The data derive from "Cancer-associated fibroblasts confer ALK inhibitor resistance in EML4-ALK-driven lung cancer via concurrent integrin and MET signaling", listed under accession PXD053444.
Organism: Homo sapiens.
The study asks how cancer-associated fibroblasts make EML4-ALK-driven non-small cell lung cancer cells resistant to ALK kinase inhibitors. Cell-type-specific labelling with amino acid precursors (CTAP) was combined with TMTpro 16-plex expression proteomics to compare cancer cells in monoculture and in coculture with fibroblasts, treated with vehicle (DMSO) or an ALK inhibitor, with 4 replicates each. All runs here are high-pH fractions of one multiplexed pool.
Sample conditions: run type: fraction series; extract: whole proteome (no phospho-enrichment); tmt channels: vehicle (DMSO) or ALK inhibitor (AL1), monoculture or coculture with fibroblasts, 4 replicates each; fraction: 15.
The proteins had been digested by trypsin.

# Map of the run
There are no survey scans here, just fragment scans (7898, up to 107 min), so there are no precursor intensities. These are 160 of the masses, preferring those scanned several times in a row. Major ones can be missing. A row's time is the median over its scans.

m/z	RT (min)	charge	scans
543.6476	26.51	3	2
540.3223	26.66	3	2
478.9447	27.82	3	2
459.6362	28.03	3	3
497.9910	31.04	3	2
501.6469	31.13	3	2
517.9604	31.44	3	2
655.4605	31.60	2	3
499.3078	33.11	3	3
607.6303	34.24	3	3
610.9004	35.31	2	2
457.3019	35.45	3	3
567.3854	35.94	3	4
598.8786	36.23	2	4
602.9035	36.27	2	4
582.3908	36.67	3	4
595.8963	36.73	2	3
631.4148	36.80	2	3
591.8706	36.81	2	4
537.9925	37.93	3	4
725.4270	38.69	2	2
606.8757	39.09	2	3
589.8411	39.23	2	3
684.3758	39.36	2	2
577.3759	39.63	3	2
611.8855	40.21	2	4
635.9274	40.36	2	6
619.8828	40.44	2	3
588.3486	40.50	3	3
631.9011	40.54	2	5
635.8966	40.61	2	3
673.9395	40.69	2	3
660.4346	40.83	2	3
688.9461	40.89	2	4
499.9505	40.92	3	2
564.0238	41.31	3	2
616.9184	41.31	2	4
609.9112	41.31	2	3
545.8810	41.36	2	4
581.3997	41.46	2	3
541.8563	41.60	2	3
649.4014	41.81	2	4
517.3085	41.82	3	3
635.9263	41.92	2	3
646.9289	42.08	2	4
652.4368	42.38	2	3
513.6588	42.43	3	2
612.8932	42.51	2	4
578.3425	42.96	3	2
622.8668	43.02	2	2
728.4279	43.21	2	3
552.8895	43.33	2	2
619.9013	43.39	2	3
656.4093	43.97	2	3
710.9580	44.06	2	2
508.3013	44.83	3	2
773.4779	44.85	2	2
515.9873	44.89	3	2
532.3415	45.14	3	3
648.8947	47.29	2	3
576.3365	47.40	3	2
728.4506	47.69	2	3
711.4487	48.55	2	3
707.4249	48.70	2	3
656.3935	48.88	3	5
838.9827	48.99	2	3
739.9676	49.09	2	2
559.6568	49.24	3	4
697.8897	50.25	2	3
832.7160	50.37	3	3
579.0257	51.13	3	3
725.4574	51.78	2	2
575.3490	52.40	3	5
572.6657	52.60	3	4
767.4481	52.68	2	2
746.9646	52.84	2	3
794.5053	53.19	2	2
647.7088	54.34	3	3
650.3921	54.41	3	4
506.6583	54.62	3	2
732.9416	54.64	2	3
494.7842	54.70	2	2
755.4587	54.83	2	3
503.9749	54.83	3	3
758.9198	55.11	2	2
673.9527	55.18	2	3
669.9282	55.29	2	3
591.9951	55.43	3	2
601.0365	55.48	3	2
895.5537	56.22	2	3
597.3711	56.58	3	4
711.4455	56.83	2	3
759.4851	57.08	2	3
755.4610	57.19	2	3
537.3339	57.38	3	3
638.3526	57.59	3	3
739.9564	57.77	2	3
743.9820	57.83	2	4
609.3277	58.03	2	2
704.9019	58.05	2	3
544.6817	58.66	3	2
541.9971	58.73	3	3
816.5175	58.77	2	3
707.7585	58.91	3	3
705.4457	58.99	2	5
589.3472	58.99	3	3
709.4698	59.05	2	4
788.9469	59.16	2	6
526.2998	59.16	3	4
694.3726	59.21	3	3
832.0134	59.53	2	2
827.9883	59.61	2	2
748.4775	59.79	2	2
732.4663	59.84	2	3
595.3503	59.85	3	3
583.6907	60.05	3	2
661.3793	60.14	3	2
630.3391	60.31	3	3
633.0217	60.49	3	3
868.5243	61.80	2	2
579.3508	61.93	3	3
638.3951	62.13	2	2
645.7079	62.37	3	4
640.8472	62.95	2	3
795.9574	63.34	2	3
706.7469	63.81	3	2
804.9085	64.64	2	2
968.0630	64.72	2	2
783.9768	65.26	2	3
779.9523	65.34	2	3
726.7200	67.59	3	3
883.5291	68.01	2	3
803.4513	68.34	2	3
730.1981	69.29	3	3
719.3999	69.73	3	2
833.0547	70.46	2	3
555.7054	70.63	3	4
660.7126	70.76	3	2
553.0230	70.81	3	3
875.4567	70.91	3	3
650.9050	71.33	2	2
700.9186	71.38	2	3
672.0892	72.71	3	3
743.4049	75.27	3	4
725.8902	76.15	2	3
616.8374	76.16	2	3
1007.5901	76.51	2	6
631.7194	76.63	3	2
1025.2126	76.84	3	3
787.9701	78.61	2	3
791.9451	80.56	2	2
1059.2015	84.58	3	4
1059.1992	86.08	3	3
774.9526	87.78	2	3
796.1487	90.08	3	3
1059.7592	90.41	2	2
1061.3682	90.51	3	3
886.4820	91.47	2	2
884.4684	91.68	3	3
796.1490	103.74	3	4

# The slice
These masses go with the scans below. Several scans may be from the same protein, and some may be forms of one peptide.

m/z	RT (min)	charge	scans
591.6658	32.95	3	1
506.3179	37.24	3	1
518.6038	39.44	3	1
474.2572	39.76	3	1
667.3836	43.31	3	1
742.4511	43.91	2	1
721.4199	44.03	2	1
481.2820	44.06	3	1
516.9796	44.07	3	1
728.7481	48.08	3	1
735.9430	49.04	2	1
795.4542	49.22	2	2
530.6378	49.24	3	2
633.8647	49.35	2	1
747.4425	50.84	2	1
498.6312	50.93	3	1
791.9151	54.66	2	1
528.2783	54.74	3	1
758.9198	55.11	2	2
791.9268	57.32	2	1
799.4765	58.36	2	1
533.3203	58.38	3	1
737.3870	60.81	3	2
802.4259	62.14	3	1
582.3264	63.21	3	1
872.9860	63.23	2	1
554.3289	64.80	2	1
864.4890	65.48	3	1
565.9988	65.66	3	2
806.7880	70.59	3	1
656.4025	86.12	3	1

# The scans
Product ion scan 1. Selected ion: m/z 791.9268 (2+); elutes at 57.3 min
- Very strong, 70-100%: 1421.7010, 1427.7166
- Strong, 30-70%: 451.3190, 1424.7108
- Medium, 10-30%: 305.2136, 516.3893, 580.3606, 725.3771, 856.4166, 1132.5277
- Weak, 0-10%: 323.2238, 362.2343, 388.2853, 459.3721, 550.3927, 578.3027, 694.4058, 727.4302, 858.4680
Shortlist: {"(tmtpro)-GSEFMFEK(tmtpro)": "very high"}
From: RRP12-like protein (RRP12, Q5JTH9)
Peak identities:
- 451.3190: y_1
- 1132.5277: b_7
- 856.4166: b_5
- 580.3606: y_2
- 305.2136: tag ion
- 725.3771: b_4
- 727.4302: y_3
- 858.4680: y_4
- 578.3027: b_3
- 362.2343: b_1

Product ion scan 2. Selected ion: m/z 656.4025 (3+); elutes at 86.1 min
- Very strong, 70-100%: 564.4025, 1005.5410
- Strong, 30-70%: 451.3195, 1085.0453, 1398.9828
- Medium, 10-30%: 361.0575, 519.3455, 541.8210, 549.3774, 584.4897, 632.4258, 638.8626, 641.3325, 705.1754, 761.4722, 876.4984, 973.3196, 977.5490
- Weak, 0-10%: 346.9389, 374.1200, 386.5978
Shortlist: {"(tmtpro)-TLIEDEIATILK(tmtpro)": "very high"}
From: Serine/threonine-protein kinase 3 (STK3, Q13188)
Peak identities:
- 1005.5410: b_6
- 564.4025: y_2
- 451.3195: y_1
- 761.4722: b_4
- 977.5490: a_6
- 876.4984: b_5
- 519.3455: b_2
- 632.4258: b_3
- 374.1200: EDE internal

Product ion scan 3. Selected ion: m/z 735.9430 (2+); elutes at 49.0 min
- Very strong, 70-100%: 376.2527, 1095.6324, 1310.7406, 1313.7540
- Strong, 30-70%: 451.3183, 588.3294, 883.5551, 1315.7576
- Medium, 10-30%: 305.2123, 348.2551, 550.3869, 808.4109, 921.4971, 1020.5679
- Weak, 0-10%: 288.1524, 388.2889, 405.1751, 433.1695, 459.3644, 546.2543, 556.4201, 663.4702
Shortlist: {"(tmtpro)-APDGYIVK(tmtpro)": "very high"}
From: ATP-dependent RNA helicase DDX1 (DDX1, Q92499)
Peak identities:
- 1095.6324: y_7
- 376.2527: b_1
- 451.3183: y_1
- 883.5551: y_5
- 588.3294: b_3
- 550.3869: y_2
- 1020.5679: b_7
- 808.4109: b_5
- 921.4971: b_6
- 348.2551: a_1
- 305.2123: tag ion
- 663.4702: y_3
- 546.2543: PDGYI internal
- 433.1695: PDGY internal

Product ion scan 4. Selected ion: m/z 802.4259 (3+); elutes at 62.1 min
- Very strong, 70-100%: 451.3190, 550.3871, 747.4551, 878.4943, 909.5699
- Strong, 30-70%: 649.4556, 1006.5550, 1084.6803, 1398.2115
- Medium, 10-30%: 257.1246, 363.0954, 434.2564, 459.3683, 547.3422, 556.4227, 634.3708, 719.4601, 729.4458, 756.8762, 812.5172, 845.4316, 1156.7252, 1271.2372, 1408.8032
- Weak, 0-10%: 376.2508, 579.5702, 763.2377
Shortlist: {"(tmtpro)-EISIMQQC(cam)DSPYVVK(tmtpro)": "very high"}
From: Serine/threonine-protein kinase 3 (STK3, Q13188)
Peak identities:
- 909.5699: y_5
- 550.3871: y_2
- 451.3190: y_1
- 878.4943: b_5
- 747.4551: b_4
- 1006.5550: b_6
- 649.4556: y_3
- 634.3708: b_3
- 729.4458: b_4-18
- 719.4601: a_4
- 363.0954: C(cam)DS internal
- 547.3422: b_2
- 812.5172: y_4
- 434.2564: b_1
- 257.1246: QQ internal

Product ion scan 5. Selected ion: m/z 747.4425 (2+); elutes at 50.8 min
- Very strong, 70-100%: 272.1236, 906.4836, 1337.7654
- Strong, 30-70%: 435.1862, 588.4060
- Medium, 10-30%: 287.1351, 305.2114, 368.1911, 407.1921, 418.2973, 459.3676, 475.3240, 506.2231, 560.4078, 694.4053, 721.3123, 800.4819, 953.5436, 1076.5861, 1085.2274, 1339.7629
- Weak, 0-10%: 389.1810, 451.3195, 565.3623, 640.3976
Shortlist: {"(tmtpro)-LGLPDENK(tmtpro)": "very high"}
From: Chloride channel CLIC-like protein 1 (CLCC1, Q96S66)
Peak identities:
- 906.4836: y_5
- 588.4060: b_3
- 1076.5861: y_7
- 418.2973: b_1
- 305.2114: tag ion
- 560.4078: a_3
- 475.3240: b_2
- 800.4819: b_5
- 694.4053: y_3
- 451.3195: y_1
- 565.3623: y_2

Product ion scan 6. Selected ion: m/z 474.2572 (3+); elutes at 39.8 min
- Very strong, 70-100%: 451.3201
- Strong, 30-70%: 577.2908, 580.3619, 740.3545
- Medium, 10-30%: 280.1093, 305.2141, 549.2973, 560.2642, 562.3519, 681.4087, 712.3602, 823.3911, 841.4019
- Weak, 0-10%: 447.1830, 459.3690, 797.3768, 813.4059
Shortlist: {"(tmtpro)-M(ox)SSNTEK(tmtpro)": "high"}
From: Rho GTPase-activating protein 11A (ARHGAP11A, Q6P4F7)
Peak identities:
- 451.3201: y_1
- 580.3619: y_2
- 740.3545: b_4
- 681.4087: y_3
- 712.3602: a_4
- 823.3911: b_5-18
- 562.3519: y_2-18
- 841.4019: b_5
- 305.2141: tag ion
- 813.4059: a_5

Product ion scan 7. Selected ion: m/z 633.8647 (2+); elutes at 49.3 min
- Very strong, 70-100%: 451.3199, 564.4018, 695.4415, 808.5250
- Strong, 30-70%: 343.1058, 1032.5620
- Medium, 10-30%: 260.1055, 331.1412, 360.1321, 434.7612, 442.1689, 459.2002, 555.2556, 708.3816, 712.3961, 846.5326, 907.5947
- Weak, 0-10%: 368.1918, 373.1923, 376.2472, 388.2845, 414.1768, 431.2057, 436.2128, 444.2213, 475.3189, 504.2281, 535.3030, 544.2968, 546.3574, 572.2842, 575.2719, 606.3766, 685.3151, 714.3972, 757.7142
Shortlist: {"QAC(cam)VLMIK(tmtpro)": "very high"}
From: Myosin-9 (MYH9, P35579)
Peak identities:
- 451.3199: y_1
- 808.5250: y_4
- 695.4415: y_3
- 564.4018: y_2
- 343.1058: b_3-17
- 442.1689: b_4-17
- 360.1321: b_3
- 459.2002: b_4
- 260.1055: C(cam)V internal
- 907.5947: y_5
- 555.2556: b_5-17
- 331.1412: AC(cam)V internal
- 572.2842: b_5
- 685.3151: b_6-18
- 431.2057: a_4
- 504.2281: C(cam)VLM internal

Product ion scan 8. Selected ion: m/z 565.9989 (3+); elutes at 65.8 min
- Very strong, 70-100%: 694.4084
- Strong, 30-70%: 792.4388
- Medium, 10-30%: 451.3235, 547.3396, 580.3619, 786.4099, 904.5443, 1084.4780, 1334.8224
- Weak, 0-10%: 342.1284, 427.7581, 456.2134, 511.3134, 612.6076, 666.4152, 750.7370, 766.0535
Shortlist: {"(tmtpro)-IEFPLPDEK(tmtpro)": "very high"}
From: 26S proteasome regulatory subunit 4 (PSMC1, P62191)
Peak identities:
- 694.4084: b_3
- 792.4388: y_4
- 904.5443: b_5
- 547.3396: b_2
- 580.3619: y_2
- 451.3235: y_1
- 342.1284: PDE internal
- 666.4152: a_3

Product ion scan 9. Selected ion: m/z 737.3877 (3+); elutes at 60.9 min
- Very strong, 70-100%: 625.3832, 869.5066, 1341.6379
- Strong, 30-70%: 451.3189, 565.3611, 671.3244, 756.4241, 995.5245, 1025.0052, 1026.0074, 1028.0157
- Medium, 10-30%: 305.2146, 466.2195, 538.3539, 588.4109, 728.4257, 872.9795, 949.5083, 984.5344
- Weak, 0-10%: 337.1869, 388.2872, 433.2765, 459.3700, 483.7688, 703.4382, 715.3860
Shortlist: {"(tmtpro)-QFRTEMEDLMSSK(tmtpro)": "very high"}
From: Myosin-9 (MYH9, P35579)
Peak identities:
- 869.5066: y_5
- 625.3832: y_3
- 1341.6379: b_8
- 451.3189: y_1
- 756.4241: y_4
- 671.3244: b_8^2
- 538.3539: y_2
- 984.5344: y_6
- 305.2146: tag ion
- 949.5083: b_5-17
- 433.2765: b_1
- 483.7688: b_5^2

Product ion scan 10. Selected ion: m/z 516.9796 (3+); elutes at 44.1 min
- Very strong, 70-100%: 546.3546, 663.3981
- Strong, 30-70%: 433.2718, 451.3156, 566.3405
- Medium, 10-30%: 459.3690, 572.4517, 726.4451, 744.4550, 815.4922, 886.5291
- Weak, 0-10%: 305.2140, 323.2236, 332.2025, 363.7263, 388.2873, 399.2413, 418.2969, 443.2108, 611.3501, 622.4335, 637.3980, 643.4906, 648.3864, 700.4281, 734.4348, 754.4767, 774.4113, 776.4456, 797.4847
Shortlist: {"(tmtpro)-QLPTAAPDK(tmtpro)": "very high"}
From: cAMP-regulated phosphoprotein 19 (ARPP19, P56211)
Peak identities:
- 663.3981: y_3
- 546.3546: b_2
- 451.3156: y_1
- 433.2718: b_1
- 566.3405: y_2
- 726.4451: b_4-18
- 886.5291: b_6
- 744.4550: b_4
- 815.4922: b_5
- 305.2140: tag ion
- 332.2025: y_3^2
- 734.4348: y_4
- 797.4847: b_5-18

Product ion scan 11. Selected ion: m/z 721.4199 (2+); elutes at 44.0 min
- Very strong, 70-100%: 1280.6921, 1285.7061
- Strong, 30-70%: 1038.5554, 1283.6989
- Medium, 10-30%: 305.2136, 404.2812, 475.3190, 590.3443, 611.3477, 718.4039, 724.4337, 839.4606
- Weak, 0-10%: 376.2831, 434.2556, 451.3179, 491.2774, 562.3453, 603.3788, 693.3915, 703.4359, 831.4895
Shortlist: {"(tmtpro)-VAQDLC(cam)K(tmtpro)": "very high"}
From: Electron transfer flavoprotein subunit alpha, mitochondrial (ETFA, P13804)
Peak identities:
- 1038.5554: y_6
- 718.4039: b_4
- 724.4337: y_3
- 404.2812: b_1
- 475.3190: b_2
- 611.3477: y_2
- 305.2136: tag ion
- 839.4606: y_4
- 376.2831: a_1
- 451.3179: y_1
- 831.4895: b_5
- 603.3788: b_3

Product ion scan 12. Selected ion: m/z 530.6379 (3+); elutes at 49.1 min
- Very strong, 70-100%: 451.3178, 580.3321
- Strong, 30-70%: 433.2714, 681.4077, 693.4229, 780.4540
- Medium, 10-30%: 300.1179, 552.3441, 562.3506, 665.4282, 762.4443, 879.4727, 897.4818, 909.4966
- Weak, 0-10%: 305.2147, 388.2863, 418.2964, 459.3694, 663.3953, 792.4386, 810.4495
Shortlist: {"(tmtpro)-QFLSETEK(tmtpro)": "very high"}
From: Ubiquitin carboxyl-terminal hydrolase isozyme L1 (UCHL1, P09936)
Peak identities:
- 451.3178: y_1
- 693.4229: b_3
- 433.2714: b_1
- 681.4077: y_3
- 780.4540: b_4
- 909.4966: b_5
- 897.4818: y_5
- 762.4443: b_4-18
- 879.4727: y_5-18
- 562.3506: y_2-18
- 552.3441: a_2
- 665.4282: a_3
- 305.2147: tag ion
- 792.4386: y_4-18
- 810.4495: y_4
- 663.3953: y_3-18

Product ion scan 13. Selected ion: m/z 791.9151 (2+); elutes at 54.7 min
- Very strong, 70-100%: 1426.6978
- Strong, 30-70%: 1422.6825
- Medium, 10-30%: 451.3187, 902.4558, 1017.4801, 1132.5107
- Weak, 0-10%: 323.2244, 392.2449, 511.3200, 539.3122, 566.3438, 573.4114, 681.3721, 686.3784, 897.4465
Shortlist: {"(tmtpro)-SFFTDDDK(tmtpro)": "very high"}
From: Rho GDP-dissociation inhibitor 2 (ARHGDIB, P52566)
Peak identities:
- 1132.5107: b_7
- 451.3187: y_1
- 1017.4801: b_6
- 902.4558: b_5
- 566.3438: y_2
- 681.3721: y_3
- 392.2449: b_1
- 897.4465: y_5
- 686.3784: b_3
- 539.3122: b_2
- 511.3200: a_2

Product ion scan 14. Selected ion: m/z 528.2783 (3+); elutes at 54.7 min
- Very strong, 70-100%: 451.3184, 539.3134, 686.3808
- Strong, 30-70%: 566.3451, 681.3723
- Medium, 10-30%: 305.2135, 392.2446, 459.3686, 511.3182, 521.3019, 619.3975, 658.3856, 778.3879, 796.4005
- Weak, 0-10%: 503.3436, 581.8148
Same neutral mass as scan 13, at another charge and at about the same time. Recurring here: that scan's b_1, b_2, b_3, y_1, y_2 and y_3.
Shortlist: {"(tmtpro)-SFFTDDDK(tmtpro)": "very high"}
From: Rho GDP-dissociation inhibitor 2 (ARHGDIB, P52566)
Peak identities:
- 539.3134: b_2
- 686.3808: b_3
- 451.3184: y_1
- 566.3451: y_2
- 681.3723: y_3
- 658.3856: a_3
- 392.2446: b_1
- 305.2135: tag ion
- 521.3019: b_2-18
- 796.4005: y_4
- 778.3879: y_4-18
- 511.3182: a_2

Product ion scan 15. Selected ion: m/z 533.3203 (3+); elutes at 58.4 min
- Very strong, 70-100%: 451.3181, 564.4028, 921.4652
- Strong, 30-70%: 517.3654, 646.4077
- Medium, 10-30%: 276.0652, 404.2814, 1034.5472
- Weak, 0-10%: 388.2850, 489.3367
Shortlist: {"(tmtpro)-VLEC(cam)DIIK(tmtpro)": "very high"}
From: RNA-binding protein 4B (RBM4B, Q9BQ04) (or a close relative)
Peak identities:
- 921.4652: b_5
- 451.3181: y_1
- 564.4028: y_2
- 646.4077: b_3
- 517.3654: b_2
- 1034.5472: b_6
- 404.2814: b_1
- 276.0652: C(cam)D internal

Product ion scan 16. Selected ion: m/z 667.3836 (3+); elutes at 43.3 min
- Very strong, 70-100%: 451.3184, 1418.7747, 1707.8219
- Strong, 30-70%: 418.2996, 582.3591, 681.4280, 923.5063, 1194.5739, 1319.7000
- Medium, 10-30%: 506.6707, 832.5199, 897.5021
Shortlist: {"(tmtpro)-LPRTTTESEVMK(tmtpro)": "high"}
From: C-1-tetrahydrofolate synthase, cytoplasmic (MTHFD1, P11586)
Peak identities:
- 1418.7747: b_10
- 451.3184: y_1
- 582.3591: y_2
- 1319.7000: b_9
- 681.4280: y_3
- 418.2996: b_1
- 897.5021: y_5

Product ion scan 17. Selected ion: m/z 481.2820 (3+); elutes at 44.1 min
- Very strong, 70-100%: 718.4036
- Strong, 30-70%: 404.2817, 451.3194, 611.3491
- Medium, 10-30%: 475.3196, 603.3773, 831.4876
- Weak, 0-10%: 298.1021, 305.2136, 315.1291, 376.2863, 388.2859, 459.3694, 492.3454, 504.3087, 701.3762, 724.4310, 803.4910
Same neutral mass as scan 11, in a different charge state and at about the same time. The peaks in common include scan 11's b_1, b_2, b_3, b_4, b_5, y_1, y_2 and y_3.
Shortlist: {"(tmtpro)-VAQDLC(cam)K(tmtpro)": "very high"}
From: Electron transfer flavoprotein subunit alpha, mitochondrial (ETFA, P13804)
Peak identities:
- 718.4036: b_4
- 611.3491: y_2
- 451.3194: y_1
- 404.2817: b_1
- 475.3196: b_2
- 831.4876: b_5
- 603.3773: b_3
- 305.2136: tag ion
- 315.1291: AQD internal
- 376.2863: a_1
- 724.4310: y_3
- 701.3762: b_4-17
- 803.4910: a_5

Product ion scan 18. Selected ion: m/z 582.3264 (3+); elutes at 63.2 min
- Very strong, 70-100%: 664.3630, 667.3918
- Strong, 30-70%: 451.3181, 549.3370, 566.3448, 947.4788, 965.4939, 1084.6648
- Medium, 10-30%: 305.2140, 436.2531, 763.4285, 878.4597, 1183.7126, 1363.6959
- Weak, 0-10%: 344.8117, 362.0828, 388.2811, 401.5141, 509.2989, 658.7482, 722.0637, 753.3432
Shortlist: {"(tmtpro)-MIDVDSLTDK(tmtpro)": "very high"}
From: Xaa-Pro aminopeptidase 1 (XPNPEP1, Q9NQW7)
Peak identities:
- 664.3630: b_3
- 667.3918: y_3
- 947.4788: b_6-18
- 451.3181: y_1
- 965.4939: b_6
- 566.3448: y_2
- 549.3370: b_2
- 878.4597: b_5
- 436.2531: b_1
- 763.4285: b_4
- 305.2140: tag ion

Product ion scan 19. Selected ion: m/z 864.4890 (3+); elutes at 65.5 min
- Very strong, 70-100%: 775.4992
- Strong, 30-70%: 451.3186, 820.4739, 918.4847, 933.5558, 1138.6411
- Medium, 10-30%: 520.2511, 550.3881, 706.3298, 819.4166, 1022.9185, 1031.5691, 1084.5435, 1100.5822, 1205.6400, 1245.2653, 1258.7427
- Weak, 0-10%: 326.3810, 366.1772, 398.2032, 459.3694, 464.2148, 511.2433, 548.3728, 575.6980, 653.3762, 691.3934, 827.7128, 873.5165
Shortlist: {"(tmtpro)-DNGDLVLSSPSNVTLPQVK(tmtpro)": "high"}
From: Glucocorticoid receptor (NR3C1, P04150)
Peak identities:
- 775.4992: y_4
- 918.4847: b_6
- 451.3186: y_1
- 1031.5691: b_7
- 1205.6400: b_9
- 1100.5822: b_8-18
- 706.3298: b_4
- 550.3881: y_2
- 819.4166: b_5
- 398.2032: PSNV internal

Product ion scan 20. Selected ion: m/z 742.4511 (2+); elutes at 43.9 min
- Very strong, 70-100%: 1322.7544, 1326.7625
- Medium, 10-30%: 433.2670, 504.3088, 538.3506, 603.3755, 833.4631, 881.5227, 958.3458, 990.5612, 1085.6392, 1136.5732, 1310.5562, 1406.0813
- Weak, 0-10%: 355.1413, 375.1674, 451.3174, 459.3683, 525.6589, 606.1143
Shortlist: {"(tmtpro)-QAVTELSK(tmtpro)": "very high"}
From: RNA polymerase II-associated protein 3 (RPAP3, Q9H6T3)
Peak identities:
- 433.2670: b_1
- 881.5227: y_5
- 603.3755: b_3
- 833.4631: b_5
- 504.3088: b_2
- 538.3506: y_2
- 451.3174: y_1

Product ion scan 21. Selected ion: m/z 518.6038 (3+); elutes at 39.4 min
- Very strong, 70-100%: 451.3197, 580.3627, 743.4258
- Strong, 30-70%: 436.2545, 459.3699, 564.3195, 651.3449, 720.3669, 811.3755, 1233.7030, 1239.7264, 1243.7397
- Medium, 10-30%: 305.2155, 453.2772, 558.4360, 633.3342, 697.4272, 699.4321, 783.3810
Shortlist: {"(tmtpro)-MQSC(cam)YEK(tmtpro)": "very high"}
From: Protein Niban 2 (NIBAN2, Q96TA1)
Peak identities:
- 451.3197: y_1
- 580.3627: y_2
- 743.4258: y_3
- 436.2545: b_1
- 811.3755: b_4
- 651.3449: b_3
- 633.3342: b_3-18
- 305.2155: tag ion
- 783.3810: a_4

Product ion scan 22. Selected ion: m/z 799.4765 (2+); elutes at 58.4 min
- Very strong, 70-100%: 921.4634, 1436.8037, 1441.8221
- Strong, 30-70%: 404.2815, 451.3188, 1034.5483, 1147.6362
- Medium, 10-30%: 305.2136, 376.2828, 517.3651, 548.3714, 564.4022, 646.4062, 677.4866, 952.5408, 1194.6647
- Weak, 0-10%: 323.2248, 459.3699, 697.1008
The same neutral mass as scan 15, in a different charge state and at about the same time. Recurring here: that scan's b_1, b_2, b_3, b_5, b_6, y_1 and y_2.
Shortlist: {"(tmtpro)-VLEC(cam)DIIK(tmtpro)": "very high"}
From: RNA-binding protein 4B (RBM4B, Q9BQ04) (or a close relative)
Peak identities:
- 921.4634: b_5
- 404.2815: b_1
- 1147.6362: b_7
- 451.3188: y_1
- 1034.5483: b_6
- 1194.6647: y_7
- 677.4866: y_3
- 305.2136: tag ion
- 517.3651: b_2
- 564.4022: y_2
- 952.5408: y_5
- 376.2828: a_1
- 646.4062: b_3

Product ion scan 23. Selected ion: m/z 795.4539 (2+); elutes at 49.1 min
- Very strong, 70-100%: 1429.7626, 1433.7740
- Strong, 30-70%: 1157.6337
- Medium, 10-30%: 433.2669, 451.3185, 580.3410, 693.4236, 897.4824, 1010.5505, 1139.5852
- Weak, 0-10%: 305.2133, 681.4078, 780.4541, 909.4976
The same neutral mass as scan 12, in a different charge state and at about the same time. Shared peaks include scan 12's b_1, b_3, b_4, b_5, y_1, y_3 and y_5.
Shortlist: {"(tmtpro)-QFLSETEK(tmtpro)": "very high"}
From: Ubiquitin carboxyl-terminal hydrolase isozyme L1 (UCHL1, P09936)
Peak identities:
- 1157.6337: y_7
- 433.2669: b_1
- 1010.5505: b_6
- 693.4236: b_3
- 897.4824: y_5
- 580.3410: b_2
- 1139.5852: b_7
- 451.3185: y_1
- 681.4078: y_3
- 305.2133: tag ion
- 780.4541: b_4
- 909.4976: b_5

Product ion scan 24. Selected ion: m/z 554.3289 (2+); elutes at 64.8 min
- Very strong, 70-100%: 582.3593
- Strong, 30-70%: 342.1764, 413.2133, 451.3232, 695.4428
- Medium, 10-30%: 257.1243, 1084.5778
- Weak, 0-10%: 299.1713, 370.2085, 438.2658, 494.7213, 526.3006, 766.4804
Shortlist: {"NIANIMK(tmtpro)": "high"}
From: ERI1 exoribonuclease 3 (ERI3, O43414)
Peak identities:
- 582.3593: y_2
- 413.2133: b_4
- 451.3232: y_1
- 695.4428: y_3
- 299.1713: b_3
- 526.3006: b_5

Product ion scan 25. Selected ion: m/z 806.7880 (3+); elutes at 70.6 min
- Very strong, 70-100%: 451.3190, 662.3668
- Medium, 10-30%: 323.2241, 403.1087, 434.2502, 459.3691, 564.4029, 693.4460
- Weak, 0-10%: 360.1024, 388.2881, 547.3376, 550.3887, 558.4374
Shortlist: {"(tmtpro)-ELDQRLFENYIELK(tmtpro)": "high"}
From: Exocyst complex component 2 (EXOC2, Q96KP1)
Peak identities:
- 662.3668: b_3
- 451.3190: y_1
- 564.4029: y_2
- 693.4460: y_3
- 547.3376: b_2

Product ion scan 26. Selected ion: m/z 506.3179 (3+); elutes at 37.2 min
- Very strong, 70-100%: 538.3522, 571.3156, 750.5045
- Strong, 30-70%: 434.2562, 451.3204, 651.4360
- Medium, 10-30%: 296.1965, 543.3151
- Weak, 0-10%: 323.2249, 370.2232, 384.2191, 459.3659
Shortlist: {"(tmtpro)-EHPVVISK(tmtpro)": "very high"}
From: Multifunctional protein CAD (CAD, P27708)
Peak identities:
- 571.3156: b_2
- 538.3522: y_2
- 750.5045: y_4
- 651.4360: y_3
- 434.2562: b_1
- 451.3204: y_1
- 296.1965: PVV internal
- 543.3151: a_2
- 384.2191: b_4^2

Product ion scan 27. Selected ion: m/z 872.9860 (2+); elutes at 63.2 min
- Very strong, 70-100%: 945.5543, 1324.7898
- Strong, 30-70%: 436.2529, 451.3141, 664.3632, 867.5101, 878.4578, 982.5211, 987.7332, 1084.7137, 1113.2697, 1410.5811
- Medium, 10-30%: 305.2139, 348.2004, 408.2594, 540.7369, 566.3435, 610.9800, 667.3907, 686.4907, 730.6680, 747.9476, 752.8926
The same neutral mass as scan 18, at another charge and at about the same time. Shared peaks include that scan's b_1, b_3, b_5, y_1, y_2 and y_3.
Shortlist: {"(tmtpro)-MIDVDSLTDK(tmtpro)": "very high"}
From: Xaa-Pro aminopeptidase 1 (XPNPEP1, Q9NQW7)
Peak identities:
- 664.3632: b_3
- 878.4578: b_5
- 451.3141: y_1
- 867.5101: y_5
- 436.2529: b_1
- 566.3435: y_2
- 408.2594: a_1
- 667.3907: y_3
- 305.2139: tag ion

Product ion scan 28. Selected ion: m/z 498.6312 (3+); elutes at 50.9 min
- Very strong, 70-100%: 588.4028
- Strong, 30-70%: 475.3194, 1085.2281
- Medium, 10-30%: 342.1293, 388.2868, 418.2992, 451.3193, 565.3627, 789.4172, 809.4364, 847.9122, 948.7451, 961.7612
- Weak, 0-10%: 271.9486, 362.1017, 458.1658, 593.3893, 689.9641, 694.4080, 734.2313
Same neutral mass as scan 5, at another charge and at about the same time. Shared peaks include that scan's b_1, b_2, b_3, y_1, y_2 and y_3.
Shortlist: {"(tmtpro)-LGLPDENK(tmtpro)": "very high"}
From: Chloride channel CLIC-like protein 1 (CLCC1, Q96S66)
Peak identities:
- 588.4028: b_3
- 475.3194: b_2
- 451.3193: y_1
- 565.3627: y_2
- 418.2992: b_1
- 809.4364: y_4
- 342.1293: PDE internal
- 694.4080: y_3

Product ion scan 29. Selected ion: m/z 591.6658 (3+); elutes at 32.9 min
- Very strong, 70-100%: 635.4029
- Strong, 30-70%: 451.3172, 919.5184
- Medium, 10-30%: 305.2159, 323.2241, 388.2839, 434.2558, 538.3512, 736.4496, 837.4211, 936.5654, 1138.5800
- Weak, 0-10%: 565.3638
Shortlist: {"(tmtpro)-RTC(cam)DSITPSK(tmtpro)": "very high"}
From: Nucleolar protein 8 (NOL8, Q76FK4)
Peak identities:
- 635.4029: y_3
- 451.3172: y_1
- 1138.5800: b_7
- 936.5654: y_6
- 305.2159: tag ion
- 538.3512: y_2
- 837.4211: b_4
- 736.4496: y_4

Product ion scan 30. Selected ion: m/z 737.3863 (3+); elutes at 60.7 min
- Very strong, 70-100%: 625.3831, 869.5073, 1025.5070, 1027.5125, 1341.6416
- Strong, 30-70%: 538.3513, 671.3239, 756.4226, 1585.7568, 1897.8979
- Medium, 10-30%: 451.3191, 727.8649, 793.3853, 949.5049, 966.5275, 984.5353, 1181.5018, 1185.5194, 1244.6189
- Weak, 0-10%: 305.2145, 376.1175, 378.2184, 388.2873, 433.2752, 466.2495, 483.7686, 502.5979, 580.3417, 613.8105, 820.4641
Same precursor as scan 9 and at about the same time. Recurring here: that scan's b_8, b_8^2, y_1, y_2, y_3, y_4, y_5 and y_6.
Shortlist: {"(tmtpro)-QFRTEMEDLMSSK(tmtpro)": "very high"}
From: Myosin-9 (MYH9, P35579)
Peak identities:
- 869.5073: y_5
- 625.3831: y_3
- 1341.6416: b_8
- 671.3239: b_8^2
- 756.4226: y_4
- 538.3513: y_2
- 1585.7568: b_10
- 451.3191: y_1
- 984.5353: y_6
- 1244.6189: y_8
- 949.5049: b_5-17
- 966.5275: b_5
- 727.8649: b_9^2
- 793.3853: b_10^2
- 305.2145: tag ion
- 433.2752: b_1
- 613.8105: b_7^2
- 820.4641: b_4-17
- 376.1175: MED internal
- 580.3417: b_2
- 483.7686: b_5^2

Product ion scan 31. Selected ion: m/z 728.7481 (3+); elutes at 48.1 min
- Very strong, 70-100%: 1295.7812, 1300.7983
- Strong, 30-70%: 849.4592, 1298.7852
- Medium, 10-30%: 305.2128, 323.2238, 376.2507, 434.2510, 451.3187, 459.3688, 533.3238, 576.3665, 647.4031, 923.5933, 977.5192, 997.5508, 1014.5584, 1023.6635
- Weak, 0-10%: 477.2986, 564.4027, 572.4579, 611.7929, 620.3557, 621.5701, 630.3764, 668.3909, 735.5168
Shortlist: {"(tmtpro)-ATVASDQIEMNRLK(tmtpro)": "very high"}
From: Cytospin-A (SPECC1L, Q69YQ0)
Peak identities:
- 849.4592: b_6
- 451.3187: y_1
- 376.2507: b_1
- 977.5192: b_7
- 576.3665: b_3
- 305.2128: tag ion
- 647.4031: b_4
- 564.4027: y_2
- 477.2986: b_2
- 668.3909: y_8^2

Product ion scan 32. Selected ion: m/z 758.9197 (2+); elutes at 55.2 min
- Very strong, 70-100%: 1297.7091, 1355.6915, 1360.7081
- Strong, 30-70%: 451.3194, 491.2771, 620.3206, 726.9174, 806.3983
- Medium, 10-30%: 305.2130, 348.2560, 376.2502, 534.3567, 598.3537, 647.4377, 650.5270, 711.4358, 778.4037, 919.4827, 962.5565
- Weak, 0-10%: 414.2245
Shortlist: {"(tmtpro)-ADEWLM(ox)K(tmtpro)": "very high"}
From: Myosin-9 (MYH9, P35579) (or a close relative)
Peak identities:
- 451.3194: y_1
- 726.9174: prec-64^2
- 491.2771: b_2
- 620.3206: b_3
- 806.3983: b_4
- 534.3567: y_2-64
- 919.4827: b_5
- 962.5565: y_5-64
- 376.2502: b_1
- 305.2130: tag ion
- 778.4037: a_4
- 711.4358: y_3
- 598.3537: y_2
- 647.4377: y_3-64
- 348.2560: a_1

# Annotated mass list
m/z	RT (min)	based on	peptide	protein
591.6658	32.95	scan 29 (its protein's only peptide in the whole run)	(tmtpro)-RTC(cam)DSITPSK(tmtpro)	NOL8 (rests on one peptide)
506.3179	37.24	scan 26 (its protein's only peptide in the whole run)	(tmtpro)-EHPVVISK(tmtpro)	CAD (rests on one peptide)
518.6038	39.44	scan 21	(tmtpro)-MQSC(cam)YEK(tmtpro)	NIBAN2
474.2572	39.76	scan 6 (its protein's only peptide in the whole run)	(tmtpro)-M(ox)SSNTEK(tmtpro)	ARHGAP11A (rests on one peptide)
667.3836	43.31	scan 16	(tmtpro)-LPRTTTESEVMK(tmtpro)	MTHFD1
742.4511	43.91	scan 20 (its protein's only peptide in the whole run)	(tmtpro)-QAVTELSK(tmtpro)	RPAP3 (rests on one peptide)
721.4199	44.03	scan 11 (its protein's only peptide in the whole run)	(tmtpro)-VAQDLC(cam)K(tmtpro)	ETFA (rests on one peptide)
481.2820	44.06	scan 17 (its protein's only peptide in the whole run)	(tmtpro)-VAQDLC(cam)K(tmtpro)	ETFA (rests on one peptide)
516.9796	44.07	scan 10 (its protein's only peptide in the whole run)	(tmtpro)-QLPTAAPDK(tmtpro)	ARPP19 (rests on one peptide)
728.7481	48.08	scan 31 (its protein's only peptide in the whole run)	(tmtpro)-ATVASDQIEMNRLK(tmtpro)	SPECC1L (rests on one peptide)
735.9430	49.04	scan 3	(tmtpro)-APDGYIVK(tmtpro)	DDX1
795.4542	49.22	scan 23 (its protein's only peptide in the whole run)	(tmtpro)-QFLSETEK(tmtpro)	UCHL1 (rests on one peptide)
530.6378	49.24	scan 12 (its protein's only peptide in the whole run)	(tmtpro)-QFLSETEK(tmtpro)	UCHL1 (rests on one peptide)
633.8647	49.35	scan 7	QAC(cam)VLMIK(tmtpro)	MYH9
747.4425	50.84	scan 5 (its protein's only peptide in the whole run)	(tmtpro)-LGLPDENK(tmtpro)	CLCC1 (rests on one peptide)
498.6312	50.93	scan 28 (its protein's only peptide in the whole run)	(tmtpro)-LGLPDENK(tmtpro)	CLCC1 (rests on one peptide)
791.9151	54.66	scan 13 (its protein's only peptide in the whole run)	(tmtpro)-SFFTDDDK(tmtpro)	ARHGDIB (rests on one peptide)
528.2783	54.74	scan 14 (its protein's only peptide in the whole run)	(tmtpro)-SFFTDDDK(tmtpro)	ARHGDIB (rests on one peptide)
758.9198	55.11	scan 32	(tmtpro)-ADEWLM(ox)K(tmtpro)	MYH9 (or a close relative)
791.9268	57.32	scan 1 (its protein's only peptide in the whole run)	(tmtpro)-GSEFMFEK(tmtpro)	RRP12 (rests on one peptide)
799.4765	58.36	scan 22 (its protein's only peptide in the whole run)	(tmtpro)-VLEC(cam)DIIK(tmtpro)	RBM4B (or a close relative) (rests on one peptide)
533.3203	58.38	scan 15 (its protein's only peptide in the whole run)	(tmtpro)-VLEC(cam)DIIK(tmtpro)	RBM4B (or a close relative) (rests on one peptide)
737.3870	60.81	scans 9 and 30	(tmtpro)-QFRTEMEDLMSSK(tmtpro)	MYH9
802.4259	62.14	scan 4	(tmtpro)-EISIMQQC(cam)DSPYVVK(tmtpro)	STK3
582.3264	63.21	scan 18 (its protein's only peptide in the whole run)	(tmtpro)-MIDVDSLTDK(tmtpro)	XPNPEP1 (rests on one peptide)
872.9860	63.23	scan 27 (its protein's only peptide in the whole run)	(tmtpro)-MIDVDSLTDK(tmtpro)	XPNPEP1 (rests on one peptide)
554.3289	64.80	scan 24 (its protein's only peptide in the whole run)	NIANIMK(tmtpro)	ERI3 (rests on one peptide)
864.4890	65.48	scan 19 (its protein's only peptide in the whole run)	(tmtpro)-DNGDLVLSSPSNVTLPQVK(tmtpro)	NR3C1 (rests on one peptide)
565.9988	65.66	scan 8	(tmtpro)-IEFPLPDEK(tmtpro)	PSMC1
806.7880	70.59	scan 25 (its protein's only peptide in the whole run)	(tmtpro)-ELDQRLFENYIELK(tmtpro)	EXOC2 (rests on one peptide)
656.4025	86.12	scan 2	(tmtpro)-TLIEDEIATILK(tmtpro)	STK3

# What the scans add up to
- Scans 2 and 4: 2 peptides of Serine/threonine-protein kinase 3 (STK3, Q13188). These scans cover residues 70-84 and 117-128 of its 491 residues.
- Scans 7, 9, 30 and 32: 3 peptides of Myosin-9 (MYH9, P35579). These scans cover residues 581-587, 738-745 and 1501-1513 of its 1960 residues. 1 of the peptides could also come from a close relative.